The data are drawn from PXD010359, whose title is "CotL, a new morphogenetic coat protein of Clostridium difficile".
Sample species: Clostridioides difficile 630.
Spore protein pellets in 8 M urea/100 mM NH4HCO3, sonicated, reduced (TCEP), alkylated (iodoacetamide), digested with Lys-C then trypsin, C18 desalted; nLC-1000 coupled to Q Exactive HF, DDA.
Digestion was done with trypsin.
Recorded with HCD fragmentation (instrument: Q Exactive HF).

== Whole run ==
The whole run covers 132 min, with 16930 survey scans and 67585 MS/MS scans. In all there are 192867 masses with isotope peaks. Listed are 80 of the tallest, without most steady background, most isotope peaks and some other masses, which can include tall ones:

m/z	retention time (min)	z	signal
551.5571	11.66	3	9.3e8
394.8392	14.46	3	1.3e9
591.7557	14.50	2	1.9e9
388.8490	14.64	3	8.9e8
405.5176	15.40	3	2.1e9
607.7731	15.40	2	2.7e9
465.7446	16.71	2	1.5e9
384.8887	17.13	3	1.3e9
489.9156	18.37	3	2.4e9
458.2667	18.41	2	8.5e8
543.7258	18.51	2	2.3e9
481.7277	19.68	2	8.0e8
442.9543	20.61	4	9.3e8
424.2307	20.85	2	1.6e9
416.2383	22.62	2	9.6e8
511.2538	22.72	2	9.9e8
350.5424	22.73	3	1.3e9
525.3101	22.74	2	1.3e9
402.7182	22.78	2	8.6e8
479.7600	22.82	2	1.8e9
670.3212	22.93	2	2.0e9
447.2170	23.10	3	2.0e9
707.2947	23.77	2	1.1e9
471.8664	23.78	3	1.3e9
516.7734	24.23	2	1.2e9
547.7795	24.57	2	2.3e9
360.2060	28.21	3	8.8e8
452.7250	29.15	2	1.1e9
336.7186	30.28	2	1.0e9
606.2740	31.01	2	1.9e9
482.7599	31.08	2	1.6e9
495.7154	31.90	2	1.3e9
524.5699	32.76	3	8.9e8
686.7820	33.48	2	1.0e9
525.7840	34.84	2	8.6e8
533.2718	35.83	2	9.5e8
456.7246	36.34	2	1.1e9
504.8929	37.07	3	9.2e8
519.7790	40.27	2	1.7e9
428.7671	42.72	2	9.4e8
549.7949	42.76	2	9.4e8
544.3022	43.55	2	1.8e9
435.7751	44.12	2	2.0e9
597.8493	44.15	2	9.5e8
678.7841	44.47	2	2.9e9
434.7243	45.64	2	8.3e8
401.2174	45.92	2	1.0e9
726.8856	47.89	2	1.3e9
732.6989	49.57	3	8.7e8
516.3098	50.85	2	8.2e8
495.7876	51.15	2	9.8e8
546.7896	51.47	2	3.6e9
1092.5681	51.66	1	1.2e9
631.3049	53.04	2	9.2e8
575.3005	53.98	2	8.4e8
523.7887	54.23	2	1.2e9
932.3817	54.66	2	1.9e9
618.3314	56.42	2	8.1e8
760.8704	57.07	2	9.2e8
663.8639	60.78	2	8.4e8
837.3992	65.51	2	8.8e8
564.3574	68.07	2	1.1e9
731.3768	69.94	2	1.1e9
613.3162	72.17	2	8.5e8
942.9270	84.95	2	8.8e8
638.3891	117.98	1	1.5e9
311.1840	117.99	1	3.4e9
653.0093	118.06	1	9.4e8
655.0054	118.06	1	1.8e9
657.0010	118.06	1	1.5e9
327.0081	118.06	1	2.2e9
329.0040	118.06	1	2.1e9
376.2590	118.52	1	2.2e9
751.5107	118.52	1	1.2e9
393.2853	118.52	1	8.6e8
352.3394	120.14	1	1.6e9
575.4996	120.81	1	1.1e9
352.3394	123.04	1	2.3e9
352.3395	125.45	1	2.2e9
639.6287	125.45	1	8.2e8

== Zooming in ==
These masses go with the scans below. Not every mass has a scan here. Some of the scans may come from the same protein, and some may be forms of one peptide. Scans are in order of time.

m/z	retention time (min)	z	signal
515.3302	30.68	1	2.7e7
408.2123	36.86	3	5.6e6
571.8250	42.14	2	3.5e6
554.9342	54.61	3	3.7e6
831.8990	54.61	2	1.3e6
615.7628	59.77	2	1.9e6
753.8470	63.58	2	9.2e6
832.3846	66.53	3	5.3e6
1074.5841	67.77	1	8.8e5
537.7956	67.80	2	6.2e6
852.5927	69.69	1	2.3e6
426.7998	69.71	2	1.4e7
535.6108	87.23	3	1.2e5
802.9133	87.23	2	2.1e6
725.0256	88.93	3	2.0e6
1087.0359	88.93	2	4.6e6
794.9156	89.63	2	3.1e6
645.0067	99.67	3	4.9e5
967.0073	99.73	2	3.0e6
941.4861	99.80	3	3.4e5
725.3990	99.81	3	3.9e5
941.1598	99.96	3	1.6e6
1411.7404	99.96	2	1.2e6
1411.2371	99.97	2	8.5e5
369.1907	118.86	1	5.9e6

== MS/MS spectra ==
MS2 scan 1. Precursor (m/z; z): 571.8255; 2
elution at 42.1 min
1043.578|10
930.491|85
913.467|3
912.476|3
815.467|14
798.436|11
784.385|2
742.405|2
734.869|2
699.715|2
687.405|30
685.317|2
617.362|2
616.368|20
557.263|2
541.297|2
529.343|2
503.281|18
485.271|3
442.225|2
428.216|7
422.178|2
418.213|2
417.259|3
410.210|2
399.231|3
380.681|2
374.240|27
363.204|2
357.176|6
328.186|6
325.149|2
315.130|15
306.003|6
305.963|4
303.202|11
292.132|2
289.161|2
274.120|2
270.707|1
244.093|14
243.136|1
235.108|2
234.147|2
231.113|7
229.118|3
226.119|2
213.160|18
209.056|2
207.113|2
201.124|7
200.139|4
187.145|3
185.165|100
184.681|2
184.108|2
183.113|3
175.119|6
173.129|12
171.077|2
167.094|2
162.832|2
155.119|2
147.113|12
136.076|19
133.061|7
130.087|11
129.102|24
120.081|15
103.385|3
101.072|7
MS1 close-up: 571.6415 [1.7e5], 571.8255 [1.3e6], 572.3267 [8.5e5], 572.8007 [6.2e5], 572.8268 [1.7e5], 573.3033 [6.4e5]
Best candidate: VIDQAIEAGVK
Match confidence: confident
Matched peaks:
147.113: y_1
303.202: y_3
374.240: y_4
503.281: y_5
616.368: y_6
687.405: y_7
815.467: y_8
930.491: y_9
1043.578: y_10
213.160: b_2
328.186: b_3
129.102: y_1-H2O
130.087: y_1-NH3
485.271: y_5-H2O
798.436: y_8-NH3
399.231: y_8-H2O(2+)
912.476: y_9-H2O
913.467: y_9-NH3
185.165: a_2
201.124: internal ID-CO
229.118: internal ID
243.136: internal IE
244.093: internal DQ
315.130: internal DQA
357.176: internal IDQ
428.216: internal IDQA
101.072: Q immonium

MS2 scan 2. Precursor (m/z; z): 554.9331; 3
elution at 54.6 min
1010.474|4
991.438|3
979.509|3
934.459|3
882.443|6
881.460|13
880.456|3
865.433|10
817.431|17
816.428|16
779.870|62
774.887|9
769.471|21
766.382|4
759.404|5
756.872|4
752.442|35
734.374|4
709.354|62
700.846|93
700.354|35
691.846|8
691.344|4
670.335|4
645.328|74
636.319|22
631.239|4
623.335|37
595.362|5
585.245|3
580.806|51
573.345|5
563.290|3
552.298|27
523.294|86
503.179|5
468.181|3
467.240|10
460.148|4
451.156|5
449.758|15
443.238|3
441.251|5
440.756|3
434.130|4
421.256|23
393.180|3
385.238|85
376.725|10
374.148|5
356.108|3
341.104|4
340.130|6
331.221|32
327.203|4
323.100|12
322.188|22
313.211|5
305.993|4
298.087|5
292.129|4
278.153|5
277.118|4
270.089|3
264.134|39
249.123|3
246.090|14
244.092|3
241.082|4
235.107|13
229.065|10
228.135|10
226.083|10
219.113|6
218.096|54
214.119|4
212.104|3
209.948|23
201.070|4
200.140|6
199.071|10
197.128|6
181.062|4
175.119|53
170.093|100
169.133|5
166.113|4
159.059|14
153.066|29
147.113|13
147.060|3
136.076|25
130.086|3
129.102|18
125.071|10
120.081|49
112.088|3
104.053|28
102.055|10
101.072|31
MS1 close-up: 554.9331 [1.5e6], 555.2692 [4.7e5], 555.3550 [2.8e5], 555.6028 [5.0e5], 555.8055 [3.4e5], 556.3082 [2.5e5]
Best candidate: NMQEDFEPVLERR
Match confidence: confident
Matched peaks:
175.119: y_1
331.221: y_2
166.113: y_2(2+)
573.345: y_4
769.471: y_6
385.238: y_6(2+)
449.758: y_7(2+)
523.294: y_8(2+)
580.806: y_9(2+)
645.328: y_10(2+)
709.354: y_11(2+)
774.887: y_12(2+)
246.090: b_2
374.148: b_3
313.211: y_2-H2O
443.238: y_3-NH3
752.442: y_6-NH3
376.725: y_6-NH3(2+)
440.756: y_7-H2O(2+)
441.251: y_7-NH3(2+)
636.319: y_10-H2O(2+)
700.354: y_11-H2O(2+)
700.846: y_11-NH3(2+)
229.065: b_2-NH3
218.096: a_2
169.133: internal PV-CO
197.128: internal PV
249.123: internal FE-CO
277.118: internal FE
101.072: Q immonium
102.055: E immonium
104.053: M immonium
112.088: R-NH3 immonium
120.081: F immonium

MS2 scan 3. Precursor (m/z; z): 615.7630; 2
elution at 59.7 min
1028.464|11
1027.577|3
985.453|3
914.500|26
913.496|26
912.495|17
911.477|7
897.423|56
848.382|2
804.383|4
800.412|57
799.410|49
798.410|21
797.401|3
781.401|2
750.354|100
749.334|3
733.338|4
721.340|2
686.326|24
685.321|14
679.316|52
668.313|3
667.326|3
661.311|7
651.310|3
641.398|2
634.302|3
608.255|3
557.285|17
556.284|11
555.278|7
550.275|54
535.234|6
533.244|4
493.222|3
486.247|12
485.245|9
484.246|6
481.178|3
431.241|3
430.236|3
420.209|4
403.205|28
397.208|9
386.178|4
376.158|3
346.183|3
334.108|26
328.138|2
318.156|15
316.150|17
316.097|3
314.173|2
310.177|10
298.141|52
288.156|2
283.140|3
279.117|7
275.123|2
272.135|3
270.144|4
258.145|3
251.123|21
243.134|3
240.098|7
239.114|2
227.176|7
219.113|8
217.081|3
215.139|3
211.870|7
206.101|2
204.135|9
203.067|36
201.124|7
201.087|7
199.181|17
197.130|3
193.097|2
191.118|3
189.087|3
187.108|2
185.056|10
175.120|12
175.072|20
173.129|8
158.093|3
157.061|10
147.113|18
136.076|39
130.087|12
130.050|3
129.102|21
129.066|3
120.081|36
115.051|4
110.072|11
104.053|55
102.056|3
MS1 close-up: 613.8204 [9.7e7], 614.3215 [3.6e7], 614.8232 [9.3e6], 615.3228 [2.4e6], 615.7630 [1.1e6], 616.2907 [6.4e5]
Best candidate: SDMFAEFGGNR
Match confidence: confident
Matched peaks:
175.120: y_1
346.183: y_3
403.205: y_4
550.275: y_5
679.316: y_6
750.354: y_7
897.423: y_8
1028.464: y_9
203.067: b_2
334.108: b_3
481.178: b_4
158.093: y_1-NH3
272.135: y_2-NH3
386.178: y_4-NH3
533.244: y_5-NH3
661.311: y_6-H2O
185.056: b_2-H2O
316.097: b_3-H2O
175.072: a_2
115.051: internal GG
191.118: internal FA-CO
201.087: internal AE
219.113: internal FA
251.123: internal MF-CO
279.117: internal MF
102.056: E immonium
104.053: M immonium
120.081: F immonium
Probable second peptide in the scan: HHGFEITYLDVDSEGK, 3+, precursor 616.29. Ions: y_1 147.113, y_2 204.135, y_4 420.209, y_5 535.234, b_5 608.255, y_6 634.302, b_6 721.340, y_7 749.334, b_8 985.453

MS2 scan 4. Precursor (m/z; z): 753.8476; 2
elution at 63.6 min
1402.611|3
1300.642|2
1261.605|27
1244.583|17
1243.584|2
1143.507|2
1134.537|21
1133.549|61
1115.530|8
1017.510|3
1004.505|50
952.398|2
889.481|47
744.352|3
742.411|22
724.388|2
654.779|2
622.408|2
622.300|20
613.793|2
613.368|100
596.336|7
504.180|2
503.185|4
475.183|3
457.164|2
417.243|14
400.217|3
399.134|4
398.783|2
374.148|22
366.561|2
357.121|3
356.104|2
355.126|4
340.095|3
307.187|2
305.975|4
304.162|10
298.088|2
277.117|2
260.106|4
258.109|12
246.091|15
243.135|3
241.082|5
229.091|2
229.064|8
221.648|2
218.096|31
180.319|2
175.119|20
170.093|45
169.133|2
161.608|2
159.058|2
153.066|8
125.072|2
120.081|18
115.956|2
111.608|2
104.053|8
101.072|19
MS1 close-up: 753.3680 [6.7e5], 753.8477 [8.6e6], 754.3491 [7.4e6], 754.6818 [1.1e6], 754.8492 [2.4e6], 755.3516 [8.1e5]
Against scan 2, this peptide measures about 156.10 Da lighter. Recurring here: that scan's b_2, b_3 and y_1. Shifted by that mass: scan 2's y_4 to 417.243 (y_3 here), y_6 to 613.368 (y_5 here).
Best candidate: NMQEDFEPVLER
Match confidence: confident
Matched peaks:
175.119: y_1
304.162: y_2
417.243: y_3
613.368: y_5
742.411: y_6
889.481: y_7
1004.505: y_8
1133.549: y_9
1261.605: y_10
246.091: b_2
374.148: b_3
400.217: y_3-NH3
596.336: y_5-NH3
1115.530: y_9-H2O
1244.583: y_10-NH3
622.300: y_10-H2O(2+)
229.064: b_2-NH3
357.121: b_3-NH3
218.096: a_2
243.135: internal LE
258.109: internal QE
260.106: internal MQ
277.117: internal FE
504.180: internal MQED
101.072: Q immonium
104.053: M immonium
120.081: F immonium

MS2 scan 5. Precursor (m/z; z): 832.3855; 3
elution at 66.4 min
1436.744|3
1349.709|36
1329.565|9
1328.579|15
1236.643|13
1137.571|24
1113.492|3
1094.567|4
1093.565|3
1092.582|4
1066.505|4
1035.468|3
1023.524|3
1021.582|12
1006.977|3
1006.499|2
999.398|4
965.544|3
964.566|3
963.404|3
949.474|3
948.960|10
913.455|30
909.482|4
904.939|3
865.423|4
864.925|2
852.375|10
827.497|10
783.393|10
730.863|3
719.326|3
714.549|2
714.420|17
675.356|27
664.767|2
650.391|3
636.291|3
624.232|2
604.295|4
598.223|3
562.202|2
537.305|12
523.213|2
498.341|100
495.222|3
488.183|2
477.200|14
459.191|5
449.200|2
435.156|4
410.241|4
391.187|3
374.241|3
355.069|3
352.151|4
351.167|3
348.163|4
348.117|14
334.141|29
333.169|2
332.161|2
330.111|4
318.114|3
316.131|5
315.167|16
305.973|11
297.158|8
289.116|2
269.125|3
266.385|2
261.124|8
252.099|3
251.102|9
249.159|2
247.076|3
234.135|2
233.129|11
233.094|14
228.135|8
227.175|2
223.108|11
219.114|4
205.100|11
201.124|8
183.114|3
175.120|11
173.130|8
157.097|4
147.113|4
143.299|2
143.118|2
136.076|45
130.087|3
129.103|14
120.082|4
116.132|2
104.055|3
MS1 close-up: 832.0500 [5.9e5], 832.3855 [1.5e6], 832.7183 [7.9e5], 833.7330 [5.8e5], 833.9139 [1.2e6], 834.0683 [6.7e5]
Best candidate: YSTMDAPYSEPC[Carbamidomethyl]AGHITDPIIR via the M+1 peak
Match confidence: confident
Matched peaks:
175.120: y_1
498.341: y_4
714.420: y_6
827.497: y_7
964.566: y_8
1021.582: y_9
1349.709: y_12
675.356: y_12(2+)
783.393: y_14(2+)
864.925: y_15(2+)
913.455: y_16(2+)
948.960: y_17(2+)
1006.499: y_18(2+)
251.102: b_2
352.151: b_3
598.223: b_5
730.863: y_13-H2O(2+)
904.939: y_16-NH3(2+)
233.094: b_2-H2O
334.141: b_3-H2O
223.108: a_2
227.175: internal II
233.129: internal PY-CO
247.076: internal MD
261.124: internal PY
318.114: internal MDA
332.161: internal APY
435.156: internal STMD
477.200: internal PYSE
523.213: internal PC[Carbamidomethyl]AGH
636.291: internal PC[Carbamidomethyl]AGHI
104.055: M immonium
136.076: Y immonium
234.135: internal PY-CO+i
865.423: y_15(2+)+i

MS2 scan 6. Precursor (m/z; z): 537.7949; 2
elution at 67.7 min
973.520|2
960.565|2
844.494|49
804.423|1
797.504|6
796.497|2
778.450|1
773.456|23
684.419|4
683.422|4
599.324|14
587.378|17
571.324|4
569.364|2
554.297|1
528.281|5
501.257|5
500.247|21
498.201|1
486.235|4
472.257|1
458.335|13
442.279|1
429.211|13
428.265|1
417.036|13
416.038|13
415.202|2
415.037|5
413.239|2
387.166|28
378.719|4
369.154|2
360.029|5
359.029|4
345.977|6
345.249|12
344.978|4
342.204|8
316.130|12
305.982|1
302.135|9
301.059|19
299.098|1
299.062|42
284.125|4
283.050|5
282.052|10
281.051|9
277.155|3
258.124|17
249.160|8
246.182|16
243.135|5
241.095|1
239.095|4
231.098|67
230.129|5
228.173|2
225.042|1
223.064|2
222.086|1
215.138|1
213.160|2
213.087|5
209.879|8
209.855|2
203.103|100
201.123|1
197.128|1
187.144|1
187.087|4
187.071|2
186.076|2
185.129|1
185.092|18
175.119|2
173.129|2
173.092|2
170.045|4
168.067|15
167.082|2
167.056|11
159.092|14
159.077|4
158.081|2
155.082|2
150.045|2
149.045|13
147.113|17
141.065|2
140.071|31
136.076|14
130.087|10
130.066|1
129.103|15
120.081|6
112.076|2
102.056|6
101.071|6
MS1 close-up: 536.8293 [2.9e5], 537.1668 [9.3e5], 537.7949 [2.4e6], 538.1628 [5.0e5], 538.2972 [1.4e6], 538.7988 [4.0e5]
Best candidate: TEAWELVVK
Match confidence: confident
Matched peaks:
147.113: y_1
246.182: y_2
345.249: y_3
458.335: y_4
587.378: y_5
773.456: y_6
844.494: y_7
231.098: b_2
302.135: b_3
129.103: y_1-H2O
130.087: y_1-NH3
228.173: y_2-H2O
569.364: y_5-H2O
378.719: y_6-NH3(2+)
213.087: b_2-H2O
284.125: b_3-H2O
203.103: a_2
213.160: internal LV
215.138: internal EL-CO
230.129: internal AW-CO
243.135: internal EL
258.124: internal AW
316.130: internal WE
342.204: internal ELV
369.154: internal EAW-H2O
387.166: internal EAW
429.211: internal WEL
528.281: internal WELV
102.056: E immonium
159.092: W immonium

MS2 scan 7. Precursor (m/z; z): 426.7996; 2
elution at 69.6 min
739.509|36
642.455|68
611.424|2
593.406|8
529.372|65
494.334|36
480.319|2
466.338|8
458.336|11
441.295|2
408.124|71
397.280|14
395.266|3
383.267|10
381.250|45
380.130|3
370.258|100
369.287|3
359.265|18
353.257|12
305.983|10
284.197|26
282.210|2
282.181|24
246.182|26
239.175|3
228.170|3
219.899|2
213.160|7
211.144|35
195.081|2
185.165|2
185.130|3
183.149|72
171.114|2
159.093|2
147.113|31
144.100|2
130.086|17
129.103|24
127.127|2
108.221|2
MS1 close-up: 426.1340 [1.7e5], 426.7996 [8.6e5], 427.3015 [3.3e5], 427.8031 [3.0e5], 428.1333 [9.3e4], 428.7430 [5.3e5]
Best candidate: LPLAVIVK
Match confidence: confident
Matched peaks:
147.113: y_1
246.182: y_2
359.265: y_3
458.336: y_4
529.372: y_5
642.455: y_6
739.509: y_7
370.258: y_7(2+)
211.144: b_2
395.266: b_4
494.334: b_5
129.103: y_1-H2O
130.086: y_1-NH3
228.170: y_2-H2O
183.149: a_2
466.338: a_5
171.114: internal AV
185.130: internal LA
185.165: internal VI-CO
213.160: internal VI
282.181: internal PLA
284.197: internal LAV
381.250: internal PLAV
383.267: internal AVIV
397.280: internal LAVI
593.406: internal PLAVIV

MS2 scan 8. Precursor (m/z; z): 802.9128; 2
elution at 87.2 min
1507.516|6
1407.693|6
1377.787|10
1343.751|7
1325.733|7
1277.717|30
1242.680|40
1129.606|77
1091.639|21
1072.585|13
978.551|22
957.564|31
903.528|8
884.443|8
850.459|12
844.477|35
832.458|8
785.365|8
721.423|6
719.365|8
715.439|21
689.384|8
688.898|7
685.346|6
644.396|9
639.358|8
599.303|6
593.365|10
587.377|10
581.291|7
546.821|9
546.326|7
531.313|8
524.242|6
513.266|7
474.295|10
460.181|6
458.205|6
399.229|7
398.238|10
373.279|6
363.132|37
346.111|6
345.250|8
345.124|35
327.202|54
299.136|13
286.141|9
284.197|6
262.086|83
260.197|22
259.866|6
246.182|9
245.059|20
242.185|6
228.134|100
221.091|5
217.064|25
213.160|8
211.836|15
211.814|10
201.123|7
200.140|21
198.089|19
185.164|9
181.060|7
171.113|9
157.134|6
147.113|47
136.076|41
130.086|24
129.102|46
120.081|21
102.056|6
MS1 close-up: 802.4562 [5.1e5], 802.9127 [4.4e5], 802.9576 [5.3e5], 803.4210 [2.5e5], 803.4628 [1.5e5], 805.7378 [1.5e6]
Best candidate: M[Oxidation]NTLGDLEGALEVVK
Match confidence: confident
Matched peaks:
147.113: y_1
246.182: y_2
345.250: y_3
474.295: y_4
587.377: y_5
715.439: y_7
844.477: y_8
957.564: y_9
1072.585: y_10
1129.606: y_11
1242.680: y_12
1343.751: y_13
262.086: b_2
363.132: b_3
129.102: y_1-H2O
130.086: y_1-NH3
1325.733: y_13-H2O
198.089: b_2-CH4SO
245.059: b_2-NH3
299.136: b_3-CH4SO
345.124: b_3-H2O
346.111: b_3-NH3
458.205: b_4-H2O
171.113: internal LG
286.141: internal LGD
102.056: E immonium

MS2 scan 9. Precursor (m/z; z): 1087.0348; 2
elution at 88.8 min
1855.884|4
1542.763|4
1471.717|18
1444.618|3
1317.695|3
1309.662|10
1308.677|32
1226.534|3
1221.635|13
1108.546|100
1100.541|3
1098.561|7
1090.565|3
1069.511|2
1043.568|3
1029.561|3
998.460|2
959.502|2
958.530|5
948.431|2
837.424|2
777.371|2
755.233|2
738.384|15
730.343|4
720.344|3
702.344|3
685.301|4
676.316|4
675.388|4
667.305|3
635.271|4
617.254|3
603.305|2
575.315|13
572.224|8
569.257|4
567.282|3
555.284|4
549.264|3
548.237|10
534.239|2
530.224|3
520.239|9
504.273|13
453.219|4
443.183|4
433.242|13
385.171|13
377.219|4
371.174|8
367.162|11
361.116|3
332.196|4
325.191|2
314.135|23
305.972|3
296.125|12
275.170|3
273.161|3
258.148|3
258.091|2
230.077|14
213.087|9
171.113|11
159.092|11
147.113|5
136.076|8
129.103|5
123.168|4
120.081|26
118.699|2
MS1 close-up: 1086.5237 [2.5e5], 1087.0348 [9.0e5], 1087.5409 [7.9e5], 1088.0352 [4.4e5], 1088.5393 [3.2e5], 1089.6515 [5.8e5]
Best candidate: VAFPDTAYSLPC[Carbamidomethyl]IYAATGQK
Match confidence: confident
Matched peaks:
147.113: y_1
275.170: y_2
332.196: y_3
433.242: y_4
504.273: y_5
575.315: y_6
738.384: y_7
1108.546: y_10
1221.635: y_11
1308.677: y_12
1471.717: y_13
1542.763: y_14
1855.884: y_17
171.113: b_2
702.344: b_7
129.103: y_1-H2O
258.148: y_2-NH3
213.087: internal PD
258.091: internal PC[Carbamidomethyl]
296.125: internal PDT-H2O
314.135: internal PDT
371.174: internal LPC[Carbamidomethyl]
385.171: internal PDTA
534.239: internal PC[Carbamidomethyl]IY
548.237: internal PDTAY
635.271: internal PDTAYS
676.316: internal PC[Carbamidomethyl]IYAA
120.081: F immonium
136.076: Y immonium

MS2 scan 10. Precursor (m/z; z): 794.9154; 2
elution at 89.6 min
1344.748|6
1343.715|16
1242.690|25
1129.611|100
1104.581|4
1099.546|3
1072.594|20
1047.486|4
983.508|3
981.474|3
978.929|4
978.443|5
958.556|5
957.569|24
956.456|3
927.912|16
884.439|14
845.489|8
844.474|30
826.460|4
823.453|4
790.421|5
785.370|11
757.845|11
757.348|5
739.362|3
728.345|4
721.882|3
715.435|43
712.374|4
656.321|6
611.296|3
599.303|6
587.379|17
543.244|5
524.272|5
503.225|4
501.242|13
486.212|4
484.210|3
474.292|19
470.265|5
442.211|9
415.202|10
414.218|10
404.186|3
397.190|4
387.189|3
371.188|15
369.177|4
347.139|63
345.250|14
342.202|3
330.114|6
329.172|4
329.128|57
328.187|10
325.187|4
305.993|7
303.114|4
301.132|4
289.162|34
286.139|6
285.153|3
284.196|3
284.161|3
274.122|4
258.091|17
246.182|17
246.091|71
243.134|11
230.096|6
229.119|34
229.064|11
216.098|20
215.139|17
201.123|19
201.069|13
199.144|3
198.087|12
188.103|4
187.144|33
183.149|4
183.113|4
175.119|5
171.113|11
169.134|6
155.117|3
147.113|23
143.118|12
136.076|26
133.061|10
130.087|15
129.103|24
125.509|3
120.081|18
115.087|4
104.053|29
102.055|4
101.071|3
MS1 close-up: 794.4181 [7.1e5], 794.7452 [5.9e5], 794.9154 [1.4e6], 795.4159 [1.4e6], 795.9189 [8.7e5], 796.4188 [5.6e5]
Relative to scan 8, this peptide measures about 15.99 Da lighter. The peaks in common include that scan's y_4, y_5, y_7, y_8, y_9, y_10, y_11 and y_12. Moved by the same mass: scan 8's b_2 to 246.091, b_3 to 347.139.
Best candidate: MNTLGDLEGALEVVK
Match confidence: confident
Matched peaks:
147.113: y_1
246.182: y_2
345.250: y_3
474.292: y_4
587.379: y_5
715.435: y_7
844.474: y_8
957.569: y_9
1072.594: y_10
1129.611: y_11
1242.690: y_12
246.091: b_2
347.139: b_3
129.103: y_1-H2O
130.087: y_1-NH3
826.460: y_8-H2O
229.064: b_2-NH3
329.128: b_3-H2O
330.114: b_3-NH3
442.211: b_4-H2O
143.118: internal LG-CO
171.113: internal LG
187.144: internal TL-CO
188.103: internal NT-CO
198.087: internal NT-H2O
199.144: internal VV
201.123: internal DL-CO
215.139: internal TL
216.098: internal NT
229.119: internal DL
243.134: internal LE
286.139: internal LGD
328.187: internal EVV
342.202: internal LEV
387.189: internal TLGD
102.055: E immonium
104.053: M immonium

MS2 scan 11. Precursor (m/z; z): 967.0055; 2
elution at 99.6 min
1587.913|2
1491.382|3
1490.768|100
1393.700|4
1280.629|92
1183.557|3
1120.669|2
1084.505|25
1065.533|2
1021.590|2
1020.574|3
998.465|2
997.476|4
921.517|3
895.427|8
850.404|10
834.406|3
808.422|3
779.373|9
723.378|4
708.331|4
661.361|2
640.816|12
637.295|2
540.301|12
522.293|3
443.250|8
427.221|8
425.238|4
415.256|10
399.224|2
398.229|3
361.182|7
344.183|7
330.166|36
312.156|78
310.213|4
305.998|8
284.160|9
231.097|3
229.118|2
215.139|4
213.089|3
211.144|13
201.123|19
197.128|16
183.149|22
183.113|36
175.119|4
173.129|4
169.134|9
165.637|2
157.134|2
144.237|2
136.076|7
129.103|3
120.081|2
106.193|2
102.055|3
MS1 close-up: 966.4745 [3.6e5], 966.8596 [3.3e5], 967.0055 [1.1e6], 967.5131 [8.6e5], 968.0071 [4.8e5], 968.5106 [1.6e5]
Best candidate: VTEIPIPVSFAAAFEGER
Match confidence: confident
Matched peaks:
175.119: y_1
361.182: y_3
637.295: y_5
708.331: y_6
779.373: y_7
850.404: y_8
997.476: y_9
1084.505: y_10
1280.629: y_12
640.816: y_12(2+)
1393.700: y_13
1490.768: y_14
201.123: b_2
330.166: b_3
443.250: b_4
540.301: b_5
183.113: b_2-H2O
312.156: b_3-H2O
425.238: b_4-H2O
522.293: b_5-H2O
173.129: a_2
415.256: a_4
169.134: internal PV-CO
183.149: internal IP-CO
197.128: internal PV
211.144: internal IP
213.089: internal TE-H2O
231.097: internal TE
284.160: internal PVS
310.213: internal IPV
344.183: internal TEI
102.055: E immonium
120.081: F immonium

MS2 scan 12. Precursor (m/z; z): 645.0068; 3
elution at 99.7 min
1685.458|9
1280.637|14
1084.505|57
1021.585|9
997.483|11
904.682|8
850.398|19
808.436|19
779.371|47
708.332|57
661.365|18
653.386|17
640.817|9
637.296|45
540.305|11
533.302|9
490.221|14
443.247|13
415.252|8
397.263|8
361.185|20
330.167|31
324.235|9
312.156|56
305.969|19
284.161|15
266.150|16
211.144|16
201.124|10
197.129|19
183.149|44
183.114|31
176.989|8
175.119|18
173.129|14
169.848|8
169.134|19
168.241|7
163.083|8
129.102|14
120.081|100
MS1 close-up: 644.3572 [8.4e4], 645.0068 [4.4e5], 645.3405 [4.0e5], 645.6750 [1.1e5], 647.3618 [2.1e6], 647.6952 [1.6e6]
Same neutral mass as scan 11, at another charge and at about the same time. Shared peaks include scan 11's y_5, y_6, y_7, y_8, y_9, y_10, y_12 and y_12(2+).
Best candidate: VTEIPIPVSFAAAFEGER
Match confidence: confident
Matched peaks:
175.119: y_1
361.185: y_3
490.221: y_4
637.296: y_5
708.332: y_6
779.371: y_7
850.398: y_8
997.483: y_9
1084.505: y_10
1280.637: y_12
640.817: y_12(2+)
201.124: b_2
330.167: b_3
443.247: b_4
540.305: b_5
653.386: b_6
183.114: b_2-H2O
312.156: b_3-H2O
173.129: a_2
415.252: a_4
169.134: internal PV-CO
183.149: internal IP-CO
197.129: internal PV
211.144: internal IP
266.150: internal PVS-H2O
284.161: internal PVS
120.081: F immonium

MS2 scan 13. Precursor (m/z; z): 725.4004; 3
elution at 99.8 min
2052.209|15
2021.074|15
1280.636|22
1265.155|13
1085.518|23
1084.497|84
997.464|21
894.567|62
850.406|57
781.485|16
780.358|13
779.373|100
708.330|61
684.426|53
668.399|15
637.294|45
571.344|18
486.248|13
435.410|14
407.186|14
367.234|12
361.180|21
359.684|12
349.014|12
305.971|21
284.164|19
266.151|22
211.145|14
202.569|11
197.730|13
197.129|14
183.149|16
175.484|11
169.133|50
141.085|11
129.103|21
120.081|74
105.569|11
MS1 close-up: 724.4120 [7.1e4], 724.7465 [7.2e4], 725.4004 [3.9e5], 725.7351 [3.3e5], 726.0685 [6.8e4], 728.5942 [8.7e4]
Against scan 12, this peptide measures about 241.18 Da heavier. Shared peaks include scan 12's y_3, y_5, y_6, y_7, y_8, y_9, y_10 and y_12. Moved by the same mass: that scan's b_3 to 571.344 (b_5 here), b_4 to 684.426 (b_6 here), b_5 to 781.485 (b_7 here), b_6 to 894.567 (b_8 here).
Best candidate: IKVTEIPIPVSFAAAFEGER
Match confidence: confident
Matched peaks:
361.180: y_3
637.294: y_5
708.330: y_6
779.373: y_7
850.406: y_8
997.464: y_9
1084.497: y_10
1280.636: y_12
571.344: b_5
684.426: b_6
781.485: b_7
894.567: b_8
169.133: internal PV-CO
183.149: internal IP-CO
197.129: internal PV
211.145: internal IP
120.081: F immonium

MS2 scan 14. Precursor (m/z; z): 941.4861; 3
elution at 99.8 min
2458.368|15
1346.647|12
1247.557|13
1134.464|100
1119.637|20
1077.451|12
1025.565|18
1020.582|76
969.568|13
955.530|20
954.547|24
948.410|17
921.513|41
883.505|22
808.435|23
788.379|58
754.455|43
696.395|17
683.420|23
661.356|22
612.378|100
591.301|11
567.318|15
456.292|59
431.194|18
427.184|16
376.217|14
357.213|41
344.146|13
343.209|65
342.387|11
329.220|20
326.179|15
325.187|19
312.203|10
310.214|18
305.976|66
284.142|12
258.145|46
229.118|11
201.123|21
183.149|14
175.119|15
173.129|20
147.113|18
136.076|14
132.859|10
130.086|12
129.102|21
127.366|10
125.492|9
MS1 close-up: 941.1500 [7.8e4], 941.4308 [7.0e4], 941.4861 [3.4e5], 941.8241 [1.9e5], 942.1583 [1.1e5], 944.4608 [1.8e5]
Best candidate: SLGVPLVTGDIPGVAVVLGEC[Carbamidomethyl]PDAESAAK via the M+1 peak
Match confidence: fairly confident
Matched peaks:
147.113: y_1
376.217: y_4
788.379: y_8
948.410: y_9
1077.451: y_10
1134.464: y_11
1247.557: y_12
201.123: b_2
258.145: b_3
357.213: b_4
129.102: y_1-H2O
130.086: y_1-NH3
173.129: a_2
329.220: a_4
310.214: internal VPL
325.187: internal PGVA

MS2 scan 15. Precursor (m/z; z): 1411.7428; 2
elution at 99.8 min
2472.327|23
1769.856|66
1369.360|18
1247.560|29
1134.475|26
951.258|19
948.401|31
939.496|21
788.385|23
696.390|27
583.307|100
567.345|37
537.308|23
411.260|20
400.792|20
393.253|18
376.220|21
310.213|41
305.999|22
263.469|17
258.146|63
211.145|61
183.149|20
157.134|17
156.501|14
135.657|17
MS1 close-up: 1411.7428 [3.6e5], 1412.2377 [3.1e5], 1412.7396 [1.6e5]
Best candidate: SLGVPLVTGDIPGVAVVLGEC[Carbamidomethyl]PDAESAAK via the M+1 peak
Match confidence: fairly confident
Matched peaks:
376.220: y_4
788.385: y_8
948.401: y_9
1134.475: y_11
1247.560: y_12
1769.856: y_18
258.146: b_3
567.345: b_6
939.496: b_10
310.213: internal VPL
411.260: internal PLVT
583.307: internal PLVTGD

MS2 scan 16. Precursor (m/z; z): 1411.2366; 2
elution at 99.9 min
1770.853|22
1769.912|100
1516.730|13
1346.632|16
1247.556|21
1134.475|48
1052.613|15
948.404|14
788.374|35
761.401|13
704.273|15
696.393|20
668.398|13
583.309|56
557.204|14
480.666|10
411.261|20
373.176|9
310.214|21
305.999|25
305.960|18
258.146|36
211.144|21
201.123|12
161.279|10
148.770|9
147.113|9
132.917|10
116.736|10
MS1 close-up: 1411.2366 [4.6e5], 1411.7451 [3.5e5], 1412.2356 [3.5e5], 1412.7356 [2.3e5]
Best candidate: SLGVPLVTGDIPGVAVVLGEC[Carbamidomethyl]PDAESAAK
Match confidence: fairly confident
Matched peaks:
147.113: y_1
788.374: y_8
948.404: y_9
1134.475: y_11
1247.556: y_12
1346.632: y_13
1516.730: y_15
201.123: b_2
258.146: b_3
1052.613: b_11
310.214: internal VPL
411.261: internal PLVT
583.309: internal PLVTGD

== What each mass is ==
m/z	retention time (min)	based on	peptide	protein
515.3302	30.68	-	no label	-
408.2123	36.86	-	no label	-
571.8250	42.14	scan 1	VIDQAIEAGVK	CO-methylating acetyl-CoA synthase (Q189S5)
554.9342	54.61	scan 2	NMQEDFEPVLERR	CO-methylating acetyl-CoA synthase (Q189S5)
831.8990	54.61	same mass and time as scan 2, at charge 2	NMQEDFEPVLERR	CO-methylating acetyl-CoA synthase (Q189S5)
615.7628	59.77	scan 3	SDMFAEFGGNR	CO-methylating acetyl-CoA synthase (Q189S5)
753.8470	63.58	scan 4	NMQEDFEPVLER	CO-methylating acetyl-CoA synthase (Q189S5)
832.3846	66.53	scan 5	YSTMDAPYSEPC[Carbamidomethyl]AGHITDPIIR via the M+1 peak	CO-methylating acetyl-CoA synthase (Q189S5)
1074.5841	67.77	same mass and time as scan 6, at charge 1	TEAWELVVK	CO-methylating acetyl-CoA synthase (Q189S5)
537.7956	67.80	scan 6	TEAWELVVK	CO-methylating acetyl-CoA synthase (Q189S5)
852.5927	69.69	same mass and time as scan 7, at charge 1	LPLAVIVK	CO-methylating acetyl-CoA synthase (Q189S5)
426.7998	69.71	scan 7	LPLAVIVK	CO-methylating acetyl-CoA synthase (Q189S5)
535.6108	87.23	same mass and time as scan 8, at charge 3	M[Oxidation]NTLGDLEGALEVVK	CO-methylating acetyl-CoA synthase (Q189S5)
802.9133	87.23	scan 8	M[Oxidation]NTLGDLEGALEVVK	CO-methylating acetyl-CoA synthase (Q189S5)
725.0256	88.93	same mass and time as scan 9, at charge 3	VAFPDTAYSLPC[Carbamidomethyl]IYAATGQK	CO-methylating acetyl-CoA synthase (Q189S5)
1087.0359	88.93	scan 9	VAFPDTAYSLPC[Carbamidomethyl]IYAATGQK	CO-methylating acetyl-CoA synthase (Q189S5)
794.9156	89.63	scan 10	MNTLGDLEGALEVVK	CO-methylating acetyl-CoA synthase (Q189S5)
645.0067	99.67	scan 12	VTEIPIPVSFAAAFEGER	CO-methylating acetyl-CoA synthase (Q189S5)
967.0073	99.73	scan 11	VTEIPIPVSFAAAFEGER	CO-methylating acetyl-CoA synthase (Q189S5)
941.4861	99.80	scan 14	SLGVPLVTGDIPGVAVVLGEC[Carbamidomethyl]PDAESAAK via the M+1 peak	CO-methylating acetyl-CoA synthase (Q189S5)
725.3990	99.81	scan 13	IKVTEIPIPVSFAAAFEGER	CO-methylating acetyl-CoA synthase (Q189S5)
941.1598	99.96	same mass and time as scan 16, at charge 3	SLGVPLVTGDIPGVAVVLGEC[Carbamidomethyl]PDAESAAK	CO-methylating acetyl-CoA synthase (Q189S5)
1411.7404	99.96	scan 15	SLGVPLVTGDIPGVAVVLGEC[Carbamidomethyl]PDAESAAK via the M+1 peak	CO-methylating acetyl-CoA synthase (Q189S5)
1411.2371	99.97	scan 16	SLGVPLVTGDIPGVAVVLGEC[Carbamidomethyl]PDAESAAK	CO-methylating acetyl-CoA synthase (Q189S5)
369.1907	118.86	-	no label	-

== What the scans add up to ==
- Scans 1, 2, 3, 4, 5, 6, 7, 8, 9, 10, 11, 12, 13, 14, 15 and 16: 12 peptides of CO-methylating acetyl-CoA synthase (CD630_07280, Q189S5). These scans cover residues 35-69, 100-150, 168-178, 290-309, 313-332, 361-368 and 373-385 of its 708 residues.